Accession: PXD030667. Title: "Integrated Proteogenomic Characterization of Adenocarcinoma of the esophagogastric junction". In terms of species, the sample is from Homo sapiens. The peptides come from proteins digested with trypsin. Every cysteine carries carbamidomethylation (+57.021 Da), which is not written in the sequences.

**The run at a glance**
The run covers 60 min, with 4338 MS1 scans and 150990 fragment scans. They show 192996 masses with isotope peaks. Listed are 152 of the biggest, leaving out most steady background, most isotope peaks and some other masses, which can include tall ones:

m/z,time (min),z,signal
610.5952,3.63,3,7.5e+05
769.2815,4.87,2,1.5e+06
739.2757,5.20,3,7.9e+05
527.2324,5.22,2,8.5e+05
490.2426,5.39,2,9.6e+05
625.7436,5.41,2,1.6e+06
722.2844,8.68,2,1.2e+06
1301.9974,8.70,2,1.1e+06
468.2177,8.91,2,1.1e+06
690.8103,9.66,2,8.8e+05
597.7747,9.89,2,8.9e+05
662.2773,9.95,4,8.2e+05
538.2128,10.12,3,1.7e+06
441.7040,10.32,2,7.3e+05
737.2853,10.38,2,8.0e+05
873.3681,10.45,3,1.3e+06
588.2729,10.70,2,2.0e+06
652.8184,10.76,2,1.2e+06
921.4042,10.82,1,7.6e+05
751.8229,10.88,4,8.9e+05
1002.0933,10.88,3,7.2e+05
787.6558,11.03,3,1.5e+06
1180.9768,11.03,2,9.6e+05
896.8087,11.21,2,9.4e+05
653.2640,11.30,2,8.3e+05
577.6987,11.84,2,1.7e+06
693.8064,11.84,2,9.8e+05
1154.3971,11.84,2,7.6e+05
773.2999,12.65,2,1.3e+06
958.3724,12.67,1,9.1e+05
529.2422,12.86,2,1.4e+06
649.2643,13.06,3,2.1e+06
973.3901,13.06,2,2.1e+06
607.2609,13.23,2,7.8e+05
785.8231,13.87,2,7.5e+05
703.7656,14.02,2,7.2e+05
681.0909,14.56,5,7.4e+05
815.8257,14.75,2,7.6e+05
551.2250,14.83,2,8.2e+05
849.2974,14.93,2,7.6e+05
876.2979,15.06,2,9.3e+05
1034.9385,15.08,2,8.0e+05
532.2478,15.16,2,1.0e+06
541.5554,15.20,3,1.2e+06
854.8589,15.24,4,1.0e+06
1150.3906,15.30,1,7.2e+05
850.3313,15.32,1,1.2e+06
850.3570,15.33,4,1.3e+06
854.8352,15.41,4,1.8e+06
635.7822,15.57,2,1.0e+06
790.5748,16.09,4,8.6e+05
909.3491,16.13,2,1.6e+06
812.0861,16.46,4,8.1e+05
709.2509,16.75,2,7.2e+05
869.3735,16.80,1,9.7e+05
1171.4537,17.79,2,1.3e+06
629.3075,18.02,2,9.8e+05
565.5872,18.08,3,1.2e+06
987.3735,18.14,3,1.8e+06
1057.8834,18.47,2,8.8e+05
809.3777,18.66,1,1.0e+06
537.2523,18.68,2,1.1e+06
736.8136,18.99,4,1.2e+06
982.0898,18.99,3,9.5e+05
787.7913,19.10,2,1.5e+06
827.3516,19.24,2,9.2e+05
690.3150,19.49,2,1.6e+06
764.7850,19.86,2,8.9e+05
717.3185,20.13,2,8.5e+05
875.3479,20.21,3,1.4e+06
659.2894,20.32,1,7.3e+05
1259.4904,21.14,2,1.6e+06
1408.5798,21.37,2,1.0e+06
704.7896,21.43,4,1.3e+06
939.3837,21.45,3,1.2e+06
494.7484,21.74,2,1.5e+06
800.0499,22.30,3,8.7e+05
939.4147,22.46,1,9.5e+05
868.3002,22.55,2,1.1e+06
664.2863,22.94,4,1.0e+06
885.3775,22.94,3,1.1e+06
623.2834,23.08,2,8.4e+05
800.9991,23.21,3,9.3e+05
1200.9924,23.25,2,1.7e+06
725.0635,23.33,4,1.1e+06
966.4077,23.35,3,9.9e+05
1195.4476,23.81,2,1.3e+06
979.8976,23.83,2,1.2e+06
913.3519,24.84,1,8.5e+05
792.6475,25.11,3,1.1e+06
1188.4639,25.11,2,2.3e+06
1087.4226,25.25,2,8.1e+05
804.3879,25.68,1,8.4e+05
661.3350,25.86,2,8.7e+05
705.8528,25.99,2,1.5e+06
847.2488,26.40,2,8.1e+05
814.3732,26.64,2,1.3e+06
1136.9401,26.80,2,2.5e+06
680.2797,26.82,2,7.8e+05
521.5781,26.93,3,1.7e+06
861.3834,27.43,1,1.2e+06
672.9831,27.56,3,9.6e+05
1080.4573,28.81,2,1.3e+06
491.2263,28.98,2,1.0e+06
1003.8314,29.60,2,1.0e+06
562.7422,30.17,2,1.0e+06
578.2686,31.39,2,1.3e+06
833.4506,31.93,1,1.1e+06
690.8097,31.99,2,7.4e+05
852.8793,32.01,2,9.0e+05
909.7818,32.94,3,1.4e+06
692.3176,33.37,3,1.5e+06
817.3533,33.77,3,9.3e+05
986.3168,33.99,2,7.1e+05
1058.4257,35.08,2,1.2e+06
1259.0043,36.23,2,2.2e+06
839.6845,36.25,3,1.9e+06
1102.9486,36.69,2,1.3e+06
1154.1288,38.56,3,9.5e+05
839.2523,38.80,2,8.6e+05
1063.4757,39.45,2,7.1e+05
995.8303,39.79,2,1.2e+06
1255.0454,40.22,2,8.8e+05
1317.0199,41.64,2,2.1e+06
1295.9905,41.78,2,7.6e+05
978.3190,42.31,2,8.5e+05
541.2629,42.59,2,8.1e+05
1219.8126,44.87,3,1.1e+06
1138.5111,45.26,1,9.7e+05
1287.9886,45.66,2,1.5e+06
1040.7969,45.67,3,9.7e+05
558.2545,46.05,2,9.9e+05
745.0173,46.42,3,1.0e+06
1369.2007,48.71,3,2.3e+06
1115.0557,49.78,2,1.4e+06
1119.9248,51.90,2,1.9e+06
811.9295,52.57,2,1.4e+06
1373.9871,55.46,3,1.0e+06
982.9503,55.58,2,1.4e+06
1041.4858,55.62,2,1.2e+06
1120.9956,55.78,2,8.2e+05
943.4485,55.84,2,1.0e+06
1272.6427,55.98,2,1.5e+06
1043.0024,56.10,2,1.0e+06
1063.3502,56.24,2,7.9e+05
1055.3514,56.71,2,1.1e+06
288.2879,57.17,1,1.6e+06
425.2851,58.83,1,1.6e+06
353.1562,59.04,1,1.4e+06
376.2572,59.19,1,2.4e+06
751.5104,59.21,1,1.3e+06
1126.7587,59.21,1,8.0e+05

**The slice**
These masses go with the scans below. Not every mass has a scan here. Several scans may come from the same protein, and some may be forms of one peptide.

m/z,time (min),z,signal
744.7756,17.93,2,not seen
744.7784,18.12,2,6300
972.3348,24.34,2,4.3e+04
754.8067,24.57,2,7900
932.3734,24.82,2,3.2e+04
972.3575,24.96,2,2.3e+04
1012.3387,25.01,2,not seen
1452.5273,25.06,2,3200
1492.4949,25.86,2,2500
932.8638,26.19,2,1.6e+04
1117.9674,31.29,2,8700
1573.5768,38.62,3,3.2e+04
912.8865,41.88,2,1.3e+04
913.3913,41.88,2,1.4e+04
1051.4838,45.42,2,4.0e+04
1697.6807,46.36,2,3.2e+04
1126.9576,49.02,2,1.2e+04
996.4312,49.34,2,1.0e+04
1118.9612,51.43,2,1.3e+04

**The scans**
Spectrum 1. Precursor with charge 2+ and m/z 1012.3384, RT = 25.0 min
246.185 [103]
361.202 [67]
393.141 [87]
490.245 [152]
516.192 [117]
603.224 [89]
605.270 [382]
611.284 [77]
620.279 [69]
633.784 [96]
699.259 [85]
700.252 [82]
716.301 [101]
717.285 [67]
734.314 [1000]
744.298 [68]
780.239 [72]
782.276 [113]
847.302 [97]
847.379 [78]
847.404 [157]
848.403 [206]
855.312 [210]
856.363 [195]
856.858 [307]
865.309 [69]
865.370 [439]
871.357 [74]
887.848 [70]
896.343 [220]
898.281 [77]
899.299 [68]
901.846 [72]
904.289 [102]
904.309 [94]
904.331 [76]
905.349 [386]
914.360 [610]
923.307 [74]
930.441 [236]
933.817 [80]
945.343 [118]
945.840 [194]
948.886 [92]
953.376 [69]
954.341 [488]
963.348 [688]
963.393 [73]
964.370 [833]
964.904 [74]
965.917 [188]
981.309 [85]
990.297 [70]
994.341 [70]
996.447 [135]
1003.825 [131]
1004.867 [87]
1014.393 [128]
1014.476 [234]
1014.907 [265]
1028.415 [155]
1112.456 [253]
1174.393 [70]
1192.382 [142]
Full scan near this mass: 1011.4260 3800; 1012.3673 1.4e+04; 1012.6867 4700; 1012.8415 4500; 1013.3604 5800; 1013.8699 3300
Explained peaks: 246.185 [y2], 361.202 [y3], 490.245 [y4], 605.270 [y5], 734.314 [y6], 847.404 [y7], 1028.415 [y8], 904.309 [y14++], 716.301 [y6-H2O], 717.285 [y6-NH3], 930.441 [y8-H3PO4], 1112.456 [y9-NH3], 780.239 [y12-H2O++], 855.312 [y14-H3PO4++], 516.192 [b5-H3PO4], 898.281 [b8-H3PO4], 1192.382 [b10-H3PO4], 963.348 [prec-H3PO4++], 1003.825 [prec-NH3++]
Candidate: ESTES[Phospho]S[Phospho]NTT[Phospho]IEDEDVK 0.55; or EST[Phospho]ESS[Phospho]NTT[Phospho]IEDEDVK 0.20; or EST[Phospho]ES[Phospho]SNTT[Phospho]IEDEDVK 0.05
The peaks do not settle the modification site.
From: Calcium/calmodulin-dependent protein kinase type II subunit delta (CAMK2D, Q13557), if the peptide is right

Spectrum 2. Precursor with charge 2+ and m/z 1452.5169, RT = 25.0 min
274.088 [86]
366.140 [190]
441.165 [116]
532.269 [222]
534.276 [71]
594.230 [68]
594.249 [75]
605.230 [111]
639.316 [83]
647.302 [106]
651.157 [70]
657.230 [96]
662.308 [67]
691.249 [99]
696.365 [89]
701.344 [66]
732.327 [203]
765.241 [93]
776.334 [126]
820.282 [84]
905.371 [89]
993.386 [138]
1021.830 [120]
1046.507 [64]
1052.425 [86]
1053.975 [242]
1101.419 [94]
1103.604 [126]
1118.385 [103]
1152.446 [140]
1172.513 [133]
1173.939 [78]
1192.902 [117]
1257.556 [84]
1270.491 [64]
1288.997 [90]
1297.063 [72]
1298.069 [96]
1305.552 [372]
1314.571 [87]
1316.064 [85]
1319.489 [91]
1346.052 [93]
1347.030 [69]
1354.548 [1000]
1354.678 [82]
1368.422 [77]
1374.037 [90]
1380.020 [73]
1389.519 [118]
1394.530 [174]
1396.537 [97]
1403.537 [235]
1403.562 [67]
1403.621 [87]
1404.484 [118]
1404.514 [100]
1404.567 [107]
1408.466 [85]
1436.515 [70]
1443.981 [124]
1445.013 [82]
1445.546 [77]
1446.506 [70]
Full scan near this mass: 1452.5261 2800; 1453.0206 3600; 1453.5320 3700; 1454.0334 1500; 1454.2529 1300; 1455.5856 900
Explained peaks: 532.269 [y4], 647.302 [y5], 776.334 [y6], 905.371 [y7], 605.230 [b6], 1101.419 [y18-H3PO4++], 1408.466 [y23-NH3++], 1403.537 [prec-H3PO4++], 1443.981 [prec-NH3++]
Candidate: ASETDTHSIGEKNS[Phospho]S[Phospho]QS[Phospho]EEDDIER 0.15; or ASETDTHS[Phospho]IGEKNS[Phospho]S[Phospho]QSEEDDIER 0.10; or ASETDTHS[Phospho]IGEKNSS[Phospho]QS[Phospho]EEDDIER 0.10; or ASETDTHS[Phospho]IGEKNS[Phospho]SQS[Phospho]EEDDIER 0.10
The peaks do not settle the modification site.
From: BCL2/adenovirus E1B 19 kDa protein-interacting protein 3 (BNIP3, Q12983), if the peptide is right

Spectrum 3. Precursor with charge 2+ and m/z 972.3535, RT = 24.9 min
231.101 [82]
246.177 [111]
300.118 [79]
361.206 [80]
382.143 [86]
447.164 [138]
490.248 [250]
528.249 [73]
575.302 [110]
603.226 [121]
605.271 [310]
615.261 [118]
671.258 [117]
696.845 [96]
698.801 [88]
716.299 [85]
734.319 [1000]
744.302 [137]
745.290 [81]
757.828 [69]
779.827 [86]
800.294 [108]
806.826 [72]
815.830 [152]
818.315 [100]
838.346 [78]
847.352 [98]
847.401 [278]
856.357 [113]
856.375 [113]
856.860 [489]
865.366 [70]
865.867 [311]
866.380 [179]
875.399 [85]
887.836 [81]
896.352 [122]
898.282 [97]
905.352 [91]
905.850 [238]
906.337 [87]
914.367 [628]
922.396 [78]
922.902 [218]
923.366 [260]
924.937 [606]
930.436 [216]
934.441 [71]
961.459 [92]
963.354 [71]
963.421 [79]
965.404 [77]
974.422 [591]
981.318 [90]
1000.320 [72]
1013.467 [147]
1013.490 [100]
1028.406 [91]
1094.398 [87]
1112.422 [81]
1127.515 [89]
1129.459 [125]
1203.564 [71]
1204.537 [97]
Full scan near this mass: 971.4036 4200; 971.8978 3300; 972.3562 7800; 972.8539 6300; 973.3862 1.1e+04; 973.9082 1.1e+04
Explained peaks: 246.177 [y2], 361.206 [y3], 490.248 [y4], 605.271 [y5], 734.319 [y6], 847.401 [y7], 1028.406 [y8], 1129.459 [y9], 447.164 [b4], 716.299 [y6-H2O], 930.436 [y8-H3PO4], 300.118 [b3-H2O], 603.226 [b6-H3PO4], 818.315 [b8-H3PO4], 898.282 [b8-H2O], 1112.422 [b10-H3PO4], 923.366 [prec-H3PO4++], 963.354 [prec-H2O++]
Candidate: ESTES[Phospho]SNTT[Phospho]IEDEDVK 0.60; or ESTESS[Phospho]NTT[Phospho]IEDEDVK 0.20; or ES[Phospho]TESSNTT[Phospho]IEDEDVK 0.10; or EST[Phospho]ESSNTT[Phospho]IEDEDVK 0.05
The peaks do not settle the modification site.
From: Calcium/calmodulin-dependent protein kinase type II subunit delta (CAMK2D, Q13557)

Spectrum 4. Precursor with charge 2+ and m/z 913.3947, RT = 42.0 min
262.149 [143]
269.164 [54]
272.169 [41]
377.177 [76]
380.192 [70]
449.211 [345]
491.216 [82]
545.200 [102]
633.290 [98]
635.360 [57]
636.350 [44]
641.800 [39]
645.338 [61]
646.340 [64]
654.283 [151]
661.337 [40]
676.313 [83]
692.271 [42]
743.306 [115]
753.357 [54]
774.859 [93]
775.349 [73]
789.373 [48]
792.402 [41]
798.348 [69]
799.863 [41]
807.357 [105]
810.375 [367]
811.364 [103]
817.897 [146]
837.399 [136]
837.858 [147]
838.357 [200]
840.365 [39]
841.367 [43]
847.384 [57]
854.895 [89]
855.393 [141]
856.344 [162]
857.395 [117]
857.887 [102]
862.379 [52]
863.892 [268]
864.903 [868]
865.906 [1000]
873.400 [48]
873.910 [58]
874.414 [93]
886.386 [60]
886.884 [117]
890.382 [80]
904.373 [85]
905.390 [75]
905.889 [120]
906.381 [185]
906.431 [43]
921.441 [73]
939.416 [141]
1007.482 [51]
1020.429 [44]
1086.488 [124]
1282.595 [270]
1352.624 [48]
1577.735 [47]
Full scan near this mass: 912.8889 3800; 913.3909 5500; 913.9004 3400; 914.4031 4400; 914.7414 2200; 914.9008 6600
Explained peaks: 272.169 [y2], 635.360 [y5], 837.399 [y7], 856.344 [y15++], 633.290 [b6], 906.431 [y8-H3PO4], 1007.482 [y9-H3PO4], 807.357 [y15-H3PO4++], 890.382 [b9-H3PO4], 863.892 [prec-H3PO4++], 904.373 [prec-NH3++]
Candidate: LPGSYDSTS[Phospho]SDSLYPR via the M+1 peak 0.65; or LPGSYDS[Phospho]TSSDSLYPR via the M+1 peak 0.10; or LPGSYDST[Phospho]SSDSLYPR via the M+1 peak 0.10
The peaks do not settle the modification site.
From: Linker for activation of T-cells family member 1 (LAT, O43561)

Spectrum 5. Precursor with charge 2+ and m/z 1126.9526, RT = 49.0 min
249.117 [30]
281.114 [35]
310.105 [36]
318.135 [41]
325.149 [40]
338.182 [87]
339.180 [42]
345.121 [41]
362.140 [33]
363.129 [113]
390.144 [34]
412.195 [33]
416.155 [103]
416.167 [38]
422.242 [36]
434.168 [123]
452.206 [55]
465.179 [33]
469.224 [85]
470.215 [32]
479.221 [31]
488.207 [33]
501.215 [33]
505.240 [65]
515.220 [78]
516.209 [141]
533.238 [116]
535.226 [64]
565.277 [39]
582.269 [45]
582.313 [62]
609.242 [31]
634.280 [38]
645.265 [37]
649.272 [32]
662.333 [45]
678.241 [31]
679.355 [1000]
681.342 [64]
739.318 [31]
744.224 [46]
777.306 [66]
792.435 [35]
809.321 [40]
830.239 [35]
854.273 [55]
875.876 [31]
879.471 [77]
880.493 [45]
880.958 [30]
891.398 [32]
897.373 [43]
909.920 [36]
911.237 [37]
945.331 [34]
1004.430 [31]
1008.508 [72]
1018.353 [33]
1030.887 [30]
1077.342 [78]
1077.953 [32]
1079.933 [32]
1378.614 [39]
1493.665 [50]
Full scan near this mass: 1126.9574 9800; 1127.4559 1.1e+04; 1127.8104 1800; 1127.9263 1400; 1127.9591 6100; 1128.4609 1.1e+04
Explained peaks: 338.182 [y2], 469.224 [y3], 582.313 [y4], 679.355 [y5], 792.435 [y6], 879.471 [y7], 1008.508 [y8], 363.129 [b3], 434.168 [b4], 533.238 [b5], 777.306 [b7], 565.277 [y4-NH3], 662.333 [y5-NH3], 1378.614 [y12-H3PO4], 1493.665 [y13-H3PO4], 345.121 [b3-H2O], 416.155 [b4-H2O], 515.220 [b5-H2O], 516.209 [b5-NH3], 645.265 [b6-NH3], 505.240 [a5], 1077.953 [prec-H3PO4++]
Candidate: M[Oxidation]NTAVEDAS[Phospho]DDESIPIMYR 0.99
From: ZZ-type zinc finger-containing protein 3 (ZZZ3, Q8IYH5)

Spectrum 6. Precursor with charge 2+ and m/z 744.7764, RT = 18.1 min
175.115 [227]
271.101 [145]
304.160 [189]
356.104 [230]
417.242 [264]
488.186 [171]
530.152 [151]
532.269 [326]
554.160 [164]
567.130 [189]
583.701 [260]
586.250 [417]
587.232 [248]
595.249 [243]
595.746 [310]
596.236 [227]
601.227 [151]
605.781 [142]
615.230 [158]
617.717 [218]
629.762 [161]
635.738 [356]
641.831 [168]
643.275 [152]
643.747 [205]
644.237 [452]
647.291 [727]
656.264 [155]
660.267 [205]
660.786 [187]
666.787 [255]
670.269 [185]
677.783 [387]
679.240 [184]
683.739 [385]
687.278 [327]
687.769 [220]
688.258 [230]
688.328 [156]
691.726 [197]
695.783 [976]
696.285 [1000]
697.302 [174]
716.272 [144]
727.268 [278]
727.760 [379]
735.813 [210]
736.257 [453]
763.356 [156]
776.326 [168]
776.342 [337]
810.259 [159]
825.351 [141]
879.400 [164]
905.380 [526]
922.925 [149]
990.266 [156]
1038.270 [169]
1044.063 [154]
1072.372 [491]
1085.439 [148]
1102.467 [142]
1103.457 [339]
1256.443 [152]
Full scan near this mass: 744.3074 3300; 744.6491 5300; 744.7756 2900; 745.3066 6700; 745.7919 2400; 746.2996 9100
Explained peaks: 175.115 [y1], 304.160 [y2], 417.242 [y3], 532.269 [y4], 647.291 [y5], 776.342 [y6], 905.380 [y7], 1072.372 [y8], 644.237 [y10++], 1102.467 [y9-H3PO4], 595.249 [y10-H3PO4++], 635.738 [y10-NH3++], 679.240 [y11-NH3++], 271.101 [b3-H2O], 615.230 [b6-H3PO4], 695.783 [prec-H3PO4++], 736.257 [prec-NH3++], 595.746 [y10-H3PO4++ isotope], 696.285 [prec-H3PO4++ isotope]
Candidate: NSSQS[Phospho]EEDDIER 0.90; or NSS[Phospho]QSEEDDIER 0.05
The peaks do not settle the modification site.
From: BCL2/adenovirus E1B 19 kDa protein-interacting protein 3 (BNIP3, Q12983)

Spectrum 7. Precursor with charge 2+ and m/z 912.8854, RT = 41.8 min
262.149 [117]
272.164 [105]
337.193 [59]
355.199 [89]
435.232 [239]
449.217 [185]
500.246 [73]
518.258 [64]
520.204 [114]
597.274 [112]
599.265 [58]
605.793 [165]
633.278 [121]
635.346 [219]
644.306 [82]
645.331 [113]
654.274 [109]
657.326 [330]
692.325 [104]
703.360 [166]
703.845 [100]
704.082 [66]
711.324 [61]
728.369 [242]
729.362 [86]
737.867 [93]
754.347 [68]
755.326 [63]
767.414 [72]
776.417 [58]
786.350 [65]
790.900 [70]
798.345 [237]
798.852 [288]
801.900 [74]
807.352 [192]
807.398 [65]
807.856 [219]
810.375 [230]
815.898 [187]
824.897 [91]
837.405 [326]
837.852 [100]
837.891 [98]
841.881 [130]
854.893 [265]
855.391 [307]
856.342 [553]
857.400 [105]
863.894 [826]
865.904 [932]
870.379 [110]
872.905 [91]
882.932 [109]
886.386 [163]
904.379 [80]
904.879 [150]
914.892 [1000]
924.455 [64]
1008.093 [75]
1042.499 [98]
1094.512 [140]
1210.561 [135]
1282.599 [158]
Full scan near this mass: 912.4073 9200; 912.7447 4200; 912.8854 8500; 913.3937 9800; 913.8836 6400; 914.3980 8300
Explained peaks: 435.232 [y3], 635.346 [y5], 837.405 [y7], 856.342 [y15++], 355.199 [b4], 518.258 [b5], 633.278 [b6], 1094.512 [y10-H3PO4], 807.352 [y15-H3PO4++], 500.246 [b5-H2O], 863.894 [prec-H3PO4++], 904.379 [prec-NH3++], 520.204 [int. PGSYD], 807.856 [y15-H3PO4++ isotope], 904.879 [prec-NH3++ isotope]
Candidate: LPGSYDSTS[Phospho]SDSLYPR 0.45; or LPGSYDS[Phospho]TSSDSLYPR 0.30; or LPGSYDST[Phospho]SSDSLYPR 0.15
The peaks do not settle the modification site.
From: Linker for activation of T-cells family member 1 (LAT, O43561)

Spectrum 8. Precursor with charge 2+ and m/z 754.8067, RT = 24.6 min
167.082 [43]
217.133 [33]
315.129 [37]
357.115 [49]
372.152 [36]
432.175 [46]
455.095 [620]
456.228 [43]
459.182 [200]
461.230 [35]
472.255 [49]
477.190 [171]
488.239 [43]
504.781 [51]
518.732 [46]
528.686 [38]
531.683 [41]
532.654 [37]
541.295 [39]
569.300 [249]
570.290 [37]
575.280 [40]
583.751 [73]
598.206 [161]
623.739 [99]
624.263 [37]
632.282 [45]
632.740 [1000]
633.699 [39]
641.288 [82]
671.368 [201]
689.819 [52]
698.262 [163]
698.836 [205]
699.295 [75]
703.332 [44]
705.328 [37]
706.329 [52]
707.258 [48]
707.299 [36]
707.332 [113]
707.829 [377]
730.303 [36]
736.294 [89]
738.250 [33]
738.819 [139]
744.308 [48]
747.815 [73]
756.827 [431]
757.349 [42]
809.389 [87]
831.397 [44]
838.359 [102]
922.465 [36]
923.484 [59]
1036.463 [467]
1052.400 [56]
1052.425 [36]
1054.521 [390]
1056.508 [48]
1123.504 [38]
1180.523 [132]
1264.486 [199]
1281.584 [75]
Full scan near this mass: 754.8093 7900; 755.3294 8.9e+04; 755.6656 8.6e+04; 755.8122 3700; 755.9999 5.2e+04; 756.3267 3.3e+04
Explained peaks: 472.255 [y4], 569.300 [y5], 736.294 [y6], 1052.400 [y9], 1264.486 [y11], 632.740 [y11++], 698.262 [y12++], 583.751 [y11-H3PO4++], 623.739 [y11-H2O++], 217.133 [a2]
Candidate: IMPDSNDS[Phospho]PPAER 0.90; or IMPDS[Phospho]NDSPPAER 0.05
The peaks do not settle the modification site.
From: Spindlin-1 (SPIN1, Q9Y657)

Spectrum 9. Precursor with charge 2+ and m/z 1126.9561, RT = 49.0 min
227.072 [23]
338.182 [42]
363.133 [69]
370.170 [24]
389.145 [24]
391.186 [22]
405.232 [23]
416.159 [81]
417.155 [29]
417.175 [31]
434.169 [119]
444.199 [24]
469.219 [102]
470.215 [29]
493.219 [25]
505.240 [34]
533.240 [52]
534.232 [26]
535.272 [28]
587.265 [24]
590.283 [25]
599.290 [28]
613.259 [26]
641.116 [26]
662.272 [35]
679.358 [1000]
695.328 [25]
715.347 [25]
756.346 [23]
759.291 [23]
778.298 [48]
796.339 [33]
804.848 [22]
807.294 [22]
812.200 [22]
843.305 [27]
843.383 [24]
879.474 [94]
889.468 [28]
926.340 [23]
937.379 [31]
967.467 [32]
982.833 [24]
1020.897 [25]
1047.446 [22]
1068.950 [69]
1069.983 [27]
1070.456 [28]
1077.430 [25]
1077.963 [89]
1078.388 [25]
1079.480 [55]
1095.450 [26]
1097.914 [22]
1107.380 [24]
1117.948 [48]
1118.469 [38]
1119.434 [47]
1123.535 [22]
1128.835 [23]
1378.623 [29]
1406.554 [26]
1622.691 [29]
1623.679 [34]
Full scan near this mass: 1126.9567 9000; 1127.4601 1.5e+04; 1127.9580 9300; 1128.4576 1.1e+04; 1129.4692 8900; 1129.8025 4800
The same precursor as scan 5 and at about the same time. Shared peaks include scan 5's b3, b4, b5, y2, y3, y5 and y7.
Explained peaks: 338.182 [y2], 469.219 [y3], 679.358 [y5], 879.474 [y7], 1123.535 [y9], 363.133 [b3], 434.169 [b4], 533.240 [b5], 662.272 [b6], 1378.623 [y12-H3PO4], 1622.691 [y14-H3PO4], 937.379 [y16-NH3++], 370.170 [b4-CH4SO], 416.159 [b4-H2O], 759.291 [b7-H2O], 505.240 [a5], 1077.963 [prec-H3PO4++], 1117.948 [prec-H2O++]
Candidate: M[Oxidation]NTAVEDAS[Phospho]DDESIPIMYR 0.99
From: ZZ-type zinc finger-containing protein 3 (ZZZ3, Q8IYH5)

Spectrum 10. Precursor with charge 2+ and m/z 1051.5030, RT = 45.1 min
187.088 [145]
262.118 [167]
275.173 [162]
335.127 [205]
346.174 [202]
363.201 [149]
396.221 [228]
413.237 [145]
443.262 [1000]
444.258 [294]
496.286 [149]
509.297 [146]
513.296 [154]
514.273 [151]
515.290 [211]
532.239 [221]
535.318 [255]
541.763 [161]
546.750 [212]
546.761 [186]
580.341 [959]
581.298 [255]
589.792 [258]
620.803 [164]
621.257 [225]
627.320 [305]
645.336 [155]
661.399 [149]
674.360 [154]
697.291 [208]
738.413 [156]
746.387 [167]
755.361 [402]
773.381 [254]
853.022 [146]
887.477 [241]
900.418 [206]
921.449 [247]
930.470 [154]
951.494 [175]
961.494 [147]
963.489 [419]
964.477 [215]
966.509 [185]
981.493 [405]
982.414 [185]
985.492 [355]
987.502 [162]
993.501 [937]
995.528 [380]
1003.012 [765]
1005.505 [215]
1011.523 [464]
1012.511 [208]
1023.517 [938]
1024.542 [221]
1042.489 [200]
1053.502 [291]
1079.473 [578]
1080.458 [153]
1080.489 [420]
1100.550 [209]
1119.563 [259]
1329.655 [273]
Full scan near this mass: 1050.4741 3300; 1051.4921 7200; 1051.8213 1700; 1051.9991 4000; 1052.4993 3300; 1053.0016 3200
Explained peaks: 275.173 [y3], 443.262 [y5], 697.291 [y7], 982.414 [y10], 1079.473 [y11], 413.237 [b4], 645.336 [b6], 773.381 [b7], 1023.517 [b9], 981.493 [y11-H3PO4], 496.286 [b5-H2O], 627.320 [b6-H2O], 755.361 [b7-H2O], 1005.505 [b9-H2O], 995.528 [a9], 1042.489 [prec-H2O++]
Candidate: LGELTMQLHPVADSS[Phospho]PAGAK 0.60; or LGELTMQLHPVADS[Phospho]SPAGAK 0.30
The peaks do not settle the modification site.
From: BPTF-associated chromatin complex component 1 (BACC1, Q8IXM2)

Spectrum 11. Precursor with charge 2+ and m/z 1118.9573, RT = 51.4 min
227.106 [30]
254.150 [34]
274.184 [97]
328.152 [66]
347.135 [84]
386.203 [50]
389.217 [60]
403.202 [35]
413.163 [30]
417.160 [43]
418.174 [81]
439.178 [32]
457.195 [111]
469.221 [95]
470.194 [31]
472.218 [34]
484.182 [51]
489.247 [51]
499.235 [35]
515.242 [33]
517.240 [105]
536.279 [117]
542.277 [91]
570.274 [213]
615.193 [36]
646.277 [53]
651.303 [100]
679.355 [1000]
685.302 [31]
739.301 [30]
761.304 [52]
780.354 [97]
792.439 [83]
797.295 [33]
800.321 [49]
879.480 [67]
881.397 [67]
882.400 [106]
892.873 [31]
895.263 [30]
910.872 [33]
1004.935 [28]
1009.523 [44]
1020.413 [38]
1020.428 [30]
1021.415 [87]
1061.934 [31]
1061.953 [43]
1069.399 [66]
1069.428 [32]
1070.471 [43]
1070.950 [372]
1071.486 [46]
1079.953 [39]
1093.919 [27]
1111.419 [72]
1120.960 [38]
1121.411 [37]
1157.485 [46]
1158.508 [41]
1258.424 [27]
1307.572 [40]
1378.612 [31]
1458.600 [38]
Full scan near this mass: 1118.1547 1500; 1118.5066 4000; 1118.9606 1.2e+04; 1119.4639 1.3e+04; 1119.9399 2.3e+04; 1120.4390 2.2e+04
Relative to scan 5, this peptide measures about 15.99 Da lighter. Shared peaks include scan 5's y3, y5, y6 and y7. Shifted by that mass: that scan's b3 to 347.135, b4 to 418.174, b5 to 517.240, b7 to 761.304.
Explained peaks: 469.221 [y3], 679.355 [y5], 792.439 [y6], 879.480 [y7], 347.135 [b3], 418.174 [b4], 517.240 [b5], 646.277 [b6], 761.304 [b7], 1307.572 [y11-H3PO4], 1378.612 [y12-H3PO4], 1458.600 [y12-H2O], 499.235 [b5-H2O], 489.247 [a5], 386.203 [int. NTAV]
Candidate: MNTAVEDAS[Phospho]DDESIPIMYR 0.80; or MNTAVEDASDDES[Phospho]IPIMYR 0.20
The peaks do not settle the modification site.
From: ZZ-type zinc finger-containing protein 3 (ZZZ3, Q8IYH5)

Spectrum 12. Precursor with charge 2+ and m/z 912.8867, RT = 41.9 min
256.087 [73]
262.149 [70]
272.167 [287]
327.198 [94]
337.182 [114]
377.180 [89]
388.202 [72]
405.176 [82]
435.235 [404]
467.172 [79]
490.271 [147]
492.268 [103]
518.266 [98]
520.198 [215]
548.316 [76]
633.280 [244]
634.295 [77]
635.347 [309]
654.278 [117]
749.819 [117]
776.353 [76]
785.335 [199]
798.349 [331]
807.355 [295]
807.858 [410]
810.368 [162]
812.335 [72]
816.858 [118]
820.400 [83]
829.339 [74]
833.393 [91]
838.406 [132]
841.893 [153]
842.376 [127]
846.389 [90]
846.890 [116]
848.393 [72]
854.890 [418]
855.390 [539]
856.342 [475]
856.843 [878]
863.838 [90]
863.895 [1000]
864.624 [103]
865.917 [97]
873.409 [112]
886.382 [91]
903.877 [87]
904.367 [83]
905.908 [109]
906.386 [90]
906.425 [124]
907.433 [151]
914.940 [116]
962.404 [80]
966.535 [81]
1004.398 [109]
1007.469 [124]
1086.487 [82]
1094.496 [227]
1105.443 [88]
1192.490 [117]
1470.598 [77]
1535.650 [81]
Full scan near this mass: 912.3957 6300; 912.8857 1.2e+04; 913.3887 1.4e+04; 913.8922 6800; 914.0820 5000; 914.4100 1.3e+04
Explained peaks: 272.167 [y2], 435.235 [y3], 548.316 [y4], 635.347 [y5], 1004.398 [y8], 1105.443 [y9], 1192.490 [y10], 1470.598 [y12], 856.342 [y15++], 518.266 [b5], 633.280 [b6], 906.425 [y8-H3PO4], 1007.469 [y9-H3PO4], 1094.496 [y10-H3PO4], 807.355 [y15-H3PO4++], 337.182 [b4-H2O], 863.895 [prec-H3PO4++], 903.877 [prec-H2O++], 904.367 [prec-NH3++], 405.176 [int. PGSY], 467.172 [int. YDST], 520.198 [int. PGSYD], 807.858 [y15-H3PO4++ isotope], 856.843 [y15++ isotope]
Candidate: LPGSYDSTSS[Phospho]DSLYPR 0.55; or LPGSYDSTS[Phospho]SDSLYPR 0.40
The peaks do not settle the modification site.
From: Linker for activation of T-cells family member 1 (LAT, O43561)

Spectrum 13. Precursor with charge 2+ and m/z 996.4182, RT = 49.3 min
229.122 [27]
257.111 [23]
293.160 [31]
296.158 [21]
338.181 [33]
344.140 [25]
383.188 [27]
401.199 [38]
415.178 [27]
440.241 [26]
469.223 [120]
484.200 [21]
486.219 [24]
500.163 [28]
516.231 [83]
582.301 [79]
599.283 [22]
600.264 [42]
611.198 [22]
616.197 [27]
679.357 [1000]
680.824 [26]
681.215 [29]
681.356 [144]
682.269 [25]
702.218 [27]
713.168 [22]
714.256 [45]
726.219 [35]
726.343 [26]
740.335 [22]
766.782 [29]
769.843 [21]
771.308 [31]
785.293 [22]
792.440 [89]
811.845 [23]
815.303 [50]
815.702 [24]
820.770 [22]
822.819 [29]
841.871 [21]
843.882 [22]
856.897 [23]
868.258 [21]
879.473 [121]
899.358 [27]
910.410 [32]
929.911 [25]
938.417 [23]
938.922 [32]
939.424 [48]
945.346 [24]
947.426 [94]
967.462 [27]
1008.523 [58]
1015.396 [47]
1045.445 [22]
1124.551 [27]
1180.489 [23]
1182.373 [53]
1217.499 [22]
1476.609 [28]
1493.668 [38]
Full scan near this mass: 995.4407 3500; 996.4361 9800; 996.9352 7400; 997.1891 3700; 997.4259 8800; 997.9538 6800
Compared with scan 5, this peptide measures about 261.07 Da lighter. The peaks in common include that scan's y2, y3, y4, y5, y6, y7 and y8. Moved by the same mass: that scan's b7 to 516.231 (b5 here).
Explained peaks: 338.181 [y2], 469.223 [y3], 582.301 [y4], 679.357 [y5], 792.440 [y6], 879.473 [y7], 1008.523 [y8], 1476.609 [y12], 401.199 [b4], 516.231 [b5], 1493.668 [y13-H3PO4], 811.845 [y14-H3PO4++], 383.188 [b4-H2O], 771.308 [b8-H3PO4], 1015.396 [b10-H3PO4], 1182.373 [b11-H2O], 947.426 [prec-H3PO4++], 415.178 [int. AVED]
Candidate: TAVEDAS[Phospho]DDESIPIMYR 0.99
From: ZZ-type zinc finger-containing protein 3 (ZZZ3, Q8IYH5)

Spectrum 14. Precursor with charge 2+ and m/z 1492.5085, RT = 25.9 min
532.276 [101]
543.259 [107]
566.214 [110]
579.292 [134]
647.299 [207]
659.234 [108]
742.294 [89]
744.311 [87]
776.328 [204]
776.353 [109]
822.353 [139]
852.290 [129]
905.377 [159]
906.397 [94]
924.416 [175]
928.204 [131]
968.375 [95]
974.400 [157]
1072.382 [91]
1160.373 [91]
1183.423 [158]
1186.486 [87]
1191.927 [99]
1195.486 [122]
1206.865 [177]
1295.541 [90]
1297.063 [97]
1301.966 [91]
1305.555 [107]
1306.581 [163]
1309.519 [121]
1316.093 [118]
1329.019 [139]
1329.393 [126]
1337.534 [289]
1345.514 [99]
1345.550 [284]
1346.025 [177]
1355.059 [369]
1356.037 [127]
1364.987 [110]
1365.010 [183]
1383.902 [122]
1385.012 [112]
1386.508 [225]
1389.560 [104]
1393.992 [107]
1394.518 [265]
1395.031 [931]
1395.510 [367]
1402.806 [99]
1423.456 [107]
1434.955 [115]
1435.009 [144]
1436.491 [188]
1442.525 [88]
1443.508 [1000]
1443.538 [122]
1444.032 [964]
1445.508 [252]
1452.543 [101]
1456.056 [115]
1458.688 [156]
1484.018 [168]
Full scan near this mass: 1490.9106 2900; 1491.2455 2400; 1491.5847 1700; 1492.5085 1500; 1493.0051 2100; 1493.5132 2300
Against scan 6, this peptide measures about 1495.46 Da heavier. Recurring here: scan 6's y4, y5, y6, y7 and y8.
Explained peaks: 532.276 [y4], 647.299 [y5], 776.353 [y6], 905.377 [y7], 1072.382 [y8], 742.294 [b7], 974.400 [y8-H3PO4], 1183.423 [y9-NH3], 1191.927 [y19-H3PO4++], 924.416 [b9-H3PO4], 1160.373 [b19-H2O++], 1443.538 [prec-H3PO4++], 1484.018 [prec-NH3++]
Candidate: ASETDTHS[Phospho]IGEKNS[Phospho]S[Phospho]QS[Phospho]EEDDIER 0.60
From: BCL2/adenovirus E1B 19 kDa protein-interacting protein 3 (BNIP3, Q12983), if the peptide is right

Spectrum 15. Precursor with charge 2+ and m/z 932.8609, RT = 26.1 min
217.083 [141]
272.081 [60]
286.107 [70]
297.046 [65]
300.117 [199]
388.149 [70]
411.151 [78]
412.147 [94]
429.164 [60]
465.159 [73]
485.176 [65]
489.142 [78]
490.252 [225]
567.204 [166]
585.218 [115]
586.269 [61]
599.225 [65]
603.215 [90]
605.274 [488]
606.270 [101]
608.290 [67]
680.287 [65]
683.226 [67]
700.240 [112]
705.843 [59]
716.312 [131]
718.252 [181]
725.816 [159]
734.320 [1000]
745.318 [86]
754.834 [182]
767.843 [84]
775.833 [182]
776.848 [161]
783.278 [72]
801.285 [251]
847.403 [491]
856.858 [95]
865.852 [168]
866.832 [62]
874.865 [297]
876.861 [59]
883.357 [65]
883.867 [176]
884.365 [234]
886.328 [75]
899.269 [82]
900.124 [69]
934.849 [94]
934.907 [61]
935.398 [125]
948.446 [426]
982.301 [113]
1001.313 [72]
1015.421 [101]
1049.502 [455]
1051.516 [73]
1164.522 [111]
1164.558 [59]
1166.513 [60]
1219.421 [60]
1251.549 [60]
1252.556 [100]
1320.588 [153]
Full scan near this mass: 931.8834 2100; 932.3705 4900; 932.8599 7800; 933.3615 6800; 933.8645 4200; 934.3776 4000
Explained peaks: 490.252 [y4], 605.274 [y5], 734.320 [y6], 847.403 [y7], 948.446 [y8], 1049.502 [y9], 1164.522 [y10], 1251.549 [y11], 217.083 [b2], 716.312 [y6-H2O], 1320.588 [y12-H2O], 725.816 [y13-NH3++], 775.833 [y14-H3PO4++], 300.117 [b3-H3PO4], 429.164 [b4-H3PO4], 603.215 [b6-H3PO4], 718.252 [b7-H3PO4], 899.269 [b8-H2O], 1001.313 [b9-NH3], 883.867 [prec-H3PO4++], 489.142 [int. EDED], 884.365 [prec-H3PO4++ isotope]
Candidate: EST[Phospho]ESSN[Deamidated]TTIEDEDVK 0.90
From: Calcium/calmodulin-dependent protein kinase type II subunit delta (CAMK2D, Q13557)

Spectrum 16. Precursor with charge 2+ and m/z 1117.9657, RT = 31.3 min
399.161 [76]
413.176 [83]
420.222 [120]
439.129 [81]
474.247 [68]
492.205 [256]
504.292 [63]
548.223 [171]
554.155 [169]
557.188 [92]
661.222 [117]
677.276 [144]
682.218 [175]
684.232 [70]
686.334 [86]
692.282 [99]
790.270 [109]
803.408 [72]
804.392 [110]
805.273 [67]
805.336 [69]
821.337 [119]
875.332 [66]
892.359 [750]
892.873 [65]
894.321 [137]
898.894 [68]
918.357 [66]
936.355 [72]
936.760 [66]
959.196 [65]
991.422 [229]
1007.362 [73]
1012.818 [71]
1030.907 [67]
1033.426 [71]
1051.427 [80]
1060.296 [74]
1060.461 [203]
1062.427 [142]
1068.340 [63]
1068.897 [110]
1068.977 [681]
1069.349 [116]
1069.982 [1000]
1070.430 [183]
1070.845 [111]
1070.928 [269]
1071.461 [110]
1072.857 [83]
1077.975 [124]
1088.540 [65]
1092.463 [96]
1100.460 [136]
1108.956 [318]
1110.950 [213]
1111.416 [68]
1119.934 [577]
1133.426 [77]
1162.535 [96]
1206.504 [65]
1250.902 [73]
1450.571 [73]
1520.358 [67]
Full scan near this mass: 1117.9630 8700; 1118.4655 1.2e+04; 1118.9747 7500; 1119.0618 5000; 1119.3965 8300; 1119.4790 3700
Explained peaks: 803.408 [y8], 898.894 [y18++], 439.129 [b3], 554.155 [b4], 682.218 [b6], 1030.907 [b20++], 1068.977 [prec-H3PO4++], 1108.956 [prec-H2O++]
Candidate: RDS[Phospho]DGANSVASYENEGASGIR 0.75; or RDSDGANSVASYENEGAS[Phospho]GIR 0.05
The peaks do not settle the modification site.
From: Linker for activation of T-cells family member 1 (LAT, O43561), if the peptide is right

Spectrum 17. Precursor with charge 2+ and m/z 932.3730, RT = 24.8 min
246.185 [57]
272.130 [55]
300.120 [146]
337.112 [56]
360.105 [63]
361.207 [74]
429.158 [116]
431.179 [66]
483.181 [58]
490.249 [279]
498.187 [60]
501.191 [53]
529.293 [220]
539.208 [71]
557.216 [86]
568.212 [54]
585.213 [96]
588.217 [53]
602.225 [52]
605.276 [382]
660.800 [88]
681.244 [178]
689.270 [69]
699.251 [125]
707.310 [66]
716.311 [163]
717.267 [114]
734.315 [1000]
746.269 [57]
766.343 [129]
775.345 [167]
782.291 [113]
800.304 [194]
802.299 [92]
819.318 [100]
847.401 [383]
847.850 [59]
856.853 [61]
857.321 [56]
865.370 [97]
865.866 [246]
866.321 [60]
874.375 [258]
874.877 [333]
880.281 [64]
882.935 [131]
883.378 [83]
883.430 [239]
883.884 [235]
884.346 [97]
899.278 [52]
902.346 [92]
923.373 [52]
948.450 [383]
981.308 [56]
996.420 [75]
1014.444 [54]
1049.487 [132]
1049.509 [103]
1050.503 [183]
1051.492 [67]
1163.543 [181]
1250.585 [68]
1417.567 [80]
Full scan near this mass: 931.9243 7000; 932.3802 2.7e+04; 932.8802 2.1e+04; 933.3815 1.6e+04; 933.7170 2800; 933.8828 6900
Against scan 15, the neutral mass is about 0.98 Da lighter. Shared peaks include that scan's y4, y5, y6, y7 and y8. Moved by the same mass: that scan's y10 to 1163.543.
Explained peaks: 361.207 [y3], 490.249 [y4], 605.276 [y5], 734.315 [y6], 847.401 [y7], 948.450 [y8], 1163.543 [y10], 1417.567 [y12], 716.311 [y6-H2O], 775.345 [y14-H3PO4++], 300.120 [b3-H2O], 429.158 [b4-H2O], 717.267 [b7-H3PO4], 883.378 [prec-H3PO4++], 923.373 [prec-H2O++], 360.105 [int. DED]
Candidate: ESTES[Phospho]SNTTIEDEDVK 0.75; or ESTESS[Phospho]NTTIEDEDVK 0.15
The peaks do not settle the modification site.
From: Calcium/calmodulin-dependent protein kinase type II subunit delta (CAMK2D, Q13557)

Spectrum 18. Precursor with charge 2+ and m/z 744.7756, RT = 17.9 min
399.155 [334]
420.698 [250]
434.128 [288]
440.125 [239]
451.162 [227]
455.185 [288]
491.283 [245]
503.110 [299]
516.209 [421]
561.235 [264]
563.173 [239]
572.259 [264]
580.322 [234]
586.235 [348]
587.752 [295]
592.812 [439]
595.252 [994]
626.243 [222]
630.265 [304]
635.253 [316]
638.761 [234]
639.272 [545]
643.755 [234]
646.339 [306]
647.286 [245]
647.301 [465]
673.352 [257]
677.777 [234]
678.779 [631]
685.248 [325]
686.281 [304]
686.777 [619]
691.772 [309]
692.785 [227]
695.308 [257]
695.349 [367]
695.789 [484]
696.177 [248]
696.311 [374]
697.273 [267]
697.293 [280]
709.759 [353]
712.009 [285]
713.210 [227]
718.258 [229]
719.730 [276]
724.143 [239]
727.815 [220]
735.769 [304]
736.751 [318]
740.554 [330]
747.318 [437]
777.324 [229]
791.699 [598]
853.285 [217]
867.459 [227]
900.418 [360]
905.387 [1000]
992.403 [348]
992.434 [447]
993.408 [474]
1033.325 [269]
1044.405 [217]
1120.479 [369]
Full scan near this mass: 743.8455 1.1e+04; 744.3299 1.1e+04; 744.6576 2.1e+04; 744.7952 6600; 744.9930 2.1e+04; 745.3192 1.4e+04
Explained peaks: 647.301 [y5], 905.387 [y7], 1120.479 [y9], 713.210 [b6], 595.252 [y10-H3PO4++], 695.789 [prec-H3PO4++], 735.769 [prec-H2O++]
Candidate: NSS[Phospho]QSEEDDIER 0.75; or NS[Phospho]SQSEEDDIER 0.20
The peaks do not settle the modification site.
From: BCL2/adenovirus E1B 19 kDa protein-interacting protein 3 (BNIP3, Q12983)

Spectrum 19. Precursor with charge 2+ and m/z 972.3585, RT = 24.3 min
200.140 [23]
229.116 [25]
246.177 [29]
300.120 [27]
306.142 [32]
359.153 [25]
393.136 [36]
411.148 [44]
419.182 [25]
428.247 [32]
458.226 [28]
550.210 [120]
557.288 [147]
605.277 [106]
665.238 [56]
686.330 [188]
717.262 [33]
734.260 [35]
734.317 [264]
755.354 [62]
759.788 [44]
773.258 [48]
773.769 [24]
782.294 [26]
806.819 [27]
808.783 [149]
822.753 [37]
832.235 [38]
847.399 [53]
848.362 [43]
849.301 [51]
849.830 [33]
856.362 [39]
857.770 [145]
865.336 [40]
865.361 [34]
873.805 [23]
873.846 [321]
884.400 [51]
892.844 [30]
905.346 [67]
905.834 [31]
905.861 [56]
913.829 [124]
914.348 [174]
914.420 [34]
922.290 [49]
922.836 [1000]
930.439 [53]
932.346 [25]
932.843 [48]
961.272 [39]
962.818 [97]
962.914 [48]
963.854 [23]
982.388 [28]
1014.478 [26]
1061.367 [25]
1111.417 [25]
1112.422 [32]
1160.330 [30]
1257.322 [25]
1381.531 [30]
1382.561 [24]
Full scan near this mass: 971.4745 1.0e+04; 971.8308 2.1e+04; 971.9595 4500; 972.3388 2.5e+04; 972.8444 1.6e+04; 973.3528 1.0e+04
Explained peaks: 246.177 [y2], 605.277 [y5], 734.317 [y6], 847.399 [y7], 930.439 [y8-H3PO4], 300.120 [b3-H3PO4], 717.262 [b7-H3PO4], 1112.422 [b10-H3PO4], 963.854 [prec-NH3++]
Candidate: ES[Phospho]TESSNTT[Phospho]IEDEDVK 0.20; or ESTES[Phospho]SNTT[Phospho]IEDEDVK 0.15; or EST[Phospho]ESSNTT[Phospho]IEDEDVK 0.10; or ESTESS[Phospho]NTT[Phospho]IEDEDVK 0.10
The peaks do not settle the modification site.
From: Calcium/calmodulin-dependent protein kinase type II subunit delta (CAMK2D, Q13557), if the peptide is right

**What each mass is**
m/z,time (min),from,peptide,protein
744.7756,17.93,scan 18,NSS[Phospho]QSEEDDIER (site uncertain),BNIP3
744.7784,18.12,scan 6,NSSQS[Phospho]EEDDIER (site uncertain),BNIP3
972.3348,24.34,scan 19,ES[Phospho]TESSNTT[Phospho]IEDEDVK (only a guess),"CAMK2D, if the peptide is right"
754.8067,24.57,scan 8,IMPDSNDS[Phospho]PPAER (site uncertain),SPIN1
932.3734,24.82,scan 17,ESTES[Phospho]SNTTIEDEDVK (site uncertain),CAMK2D
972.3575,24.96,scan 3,ESTES[Phospho]SNTT[Phospho]IEDEDVK (site uncertain),CAMK2D
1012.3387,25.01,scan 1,ESTES[Phospho]S[Phospho]NTT[Phospho]IEDEDVK (uncertain),"CAMK2D, if the peptide is right"
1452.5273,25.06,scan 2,ASETDTHSIGEKNS[Phospho]S[Phospho]QS[Phospho]EEDDIER (only a guess),"BNIP3, if the peptide is right"
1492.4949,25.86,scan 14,ASETDTHS[Phospho]IGEKNS[Phospho]S[Phospho]QS[Phospho]EEDDIER (uncertain),"BNIP3, if the peptide is right"
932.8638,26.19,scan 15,EST[Phospho]ESSN[Deamidated]TTIEDEDVK,CAMK2D
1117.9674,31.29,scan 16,RDS[Phospho]DGANSVASYENEGASGIR (uncertain),"LAT, if the peptide is right"
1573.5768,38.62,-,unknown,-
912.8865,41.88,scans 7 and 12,LPGSYDSTSS[Phospho]DSLYPR (site uncertain),LAT
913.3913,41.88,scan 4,LPGSYDSTS[Phospho]SDSLYPR via the M+1 peak (site uncertain),LAT
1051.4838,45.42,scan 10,LGELTMQLHPVADSS[Phospho]PAGAK (site uncertain),BACC1
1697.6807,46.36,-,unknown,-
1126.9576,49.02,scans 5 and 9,M[Oxidation]NTAVEDAS[Phospho]DDESIPIMYR,ZZZ3
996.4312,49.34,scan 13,TAVEDAS[Phospho]DDESIPIMYR,ZZZ3
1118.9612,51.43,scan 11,MNTAVEDAS[Phospho]DDESIPIMYR (site uncertain),ZZZ3

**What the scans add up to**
- Scans 5, 9, 11 and 13: 2 peptides of ZZ-type zinc finger-containing protein 3 (ZZZ3, Q8IYH5). These scans cover residues 769-787 of its 903 residues.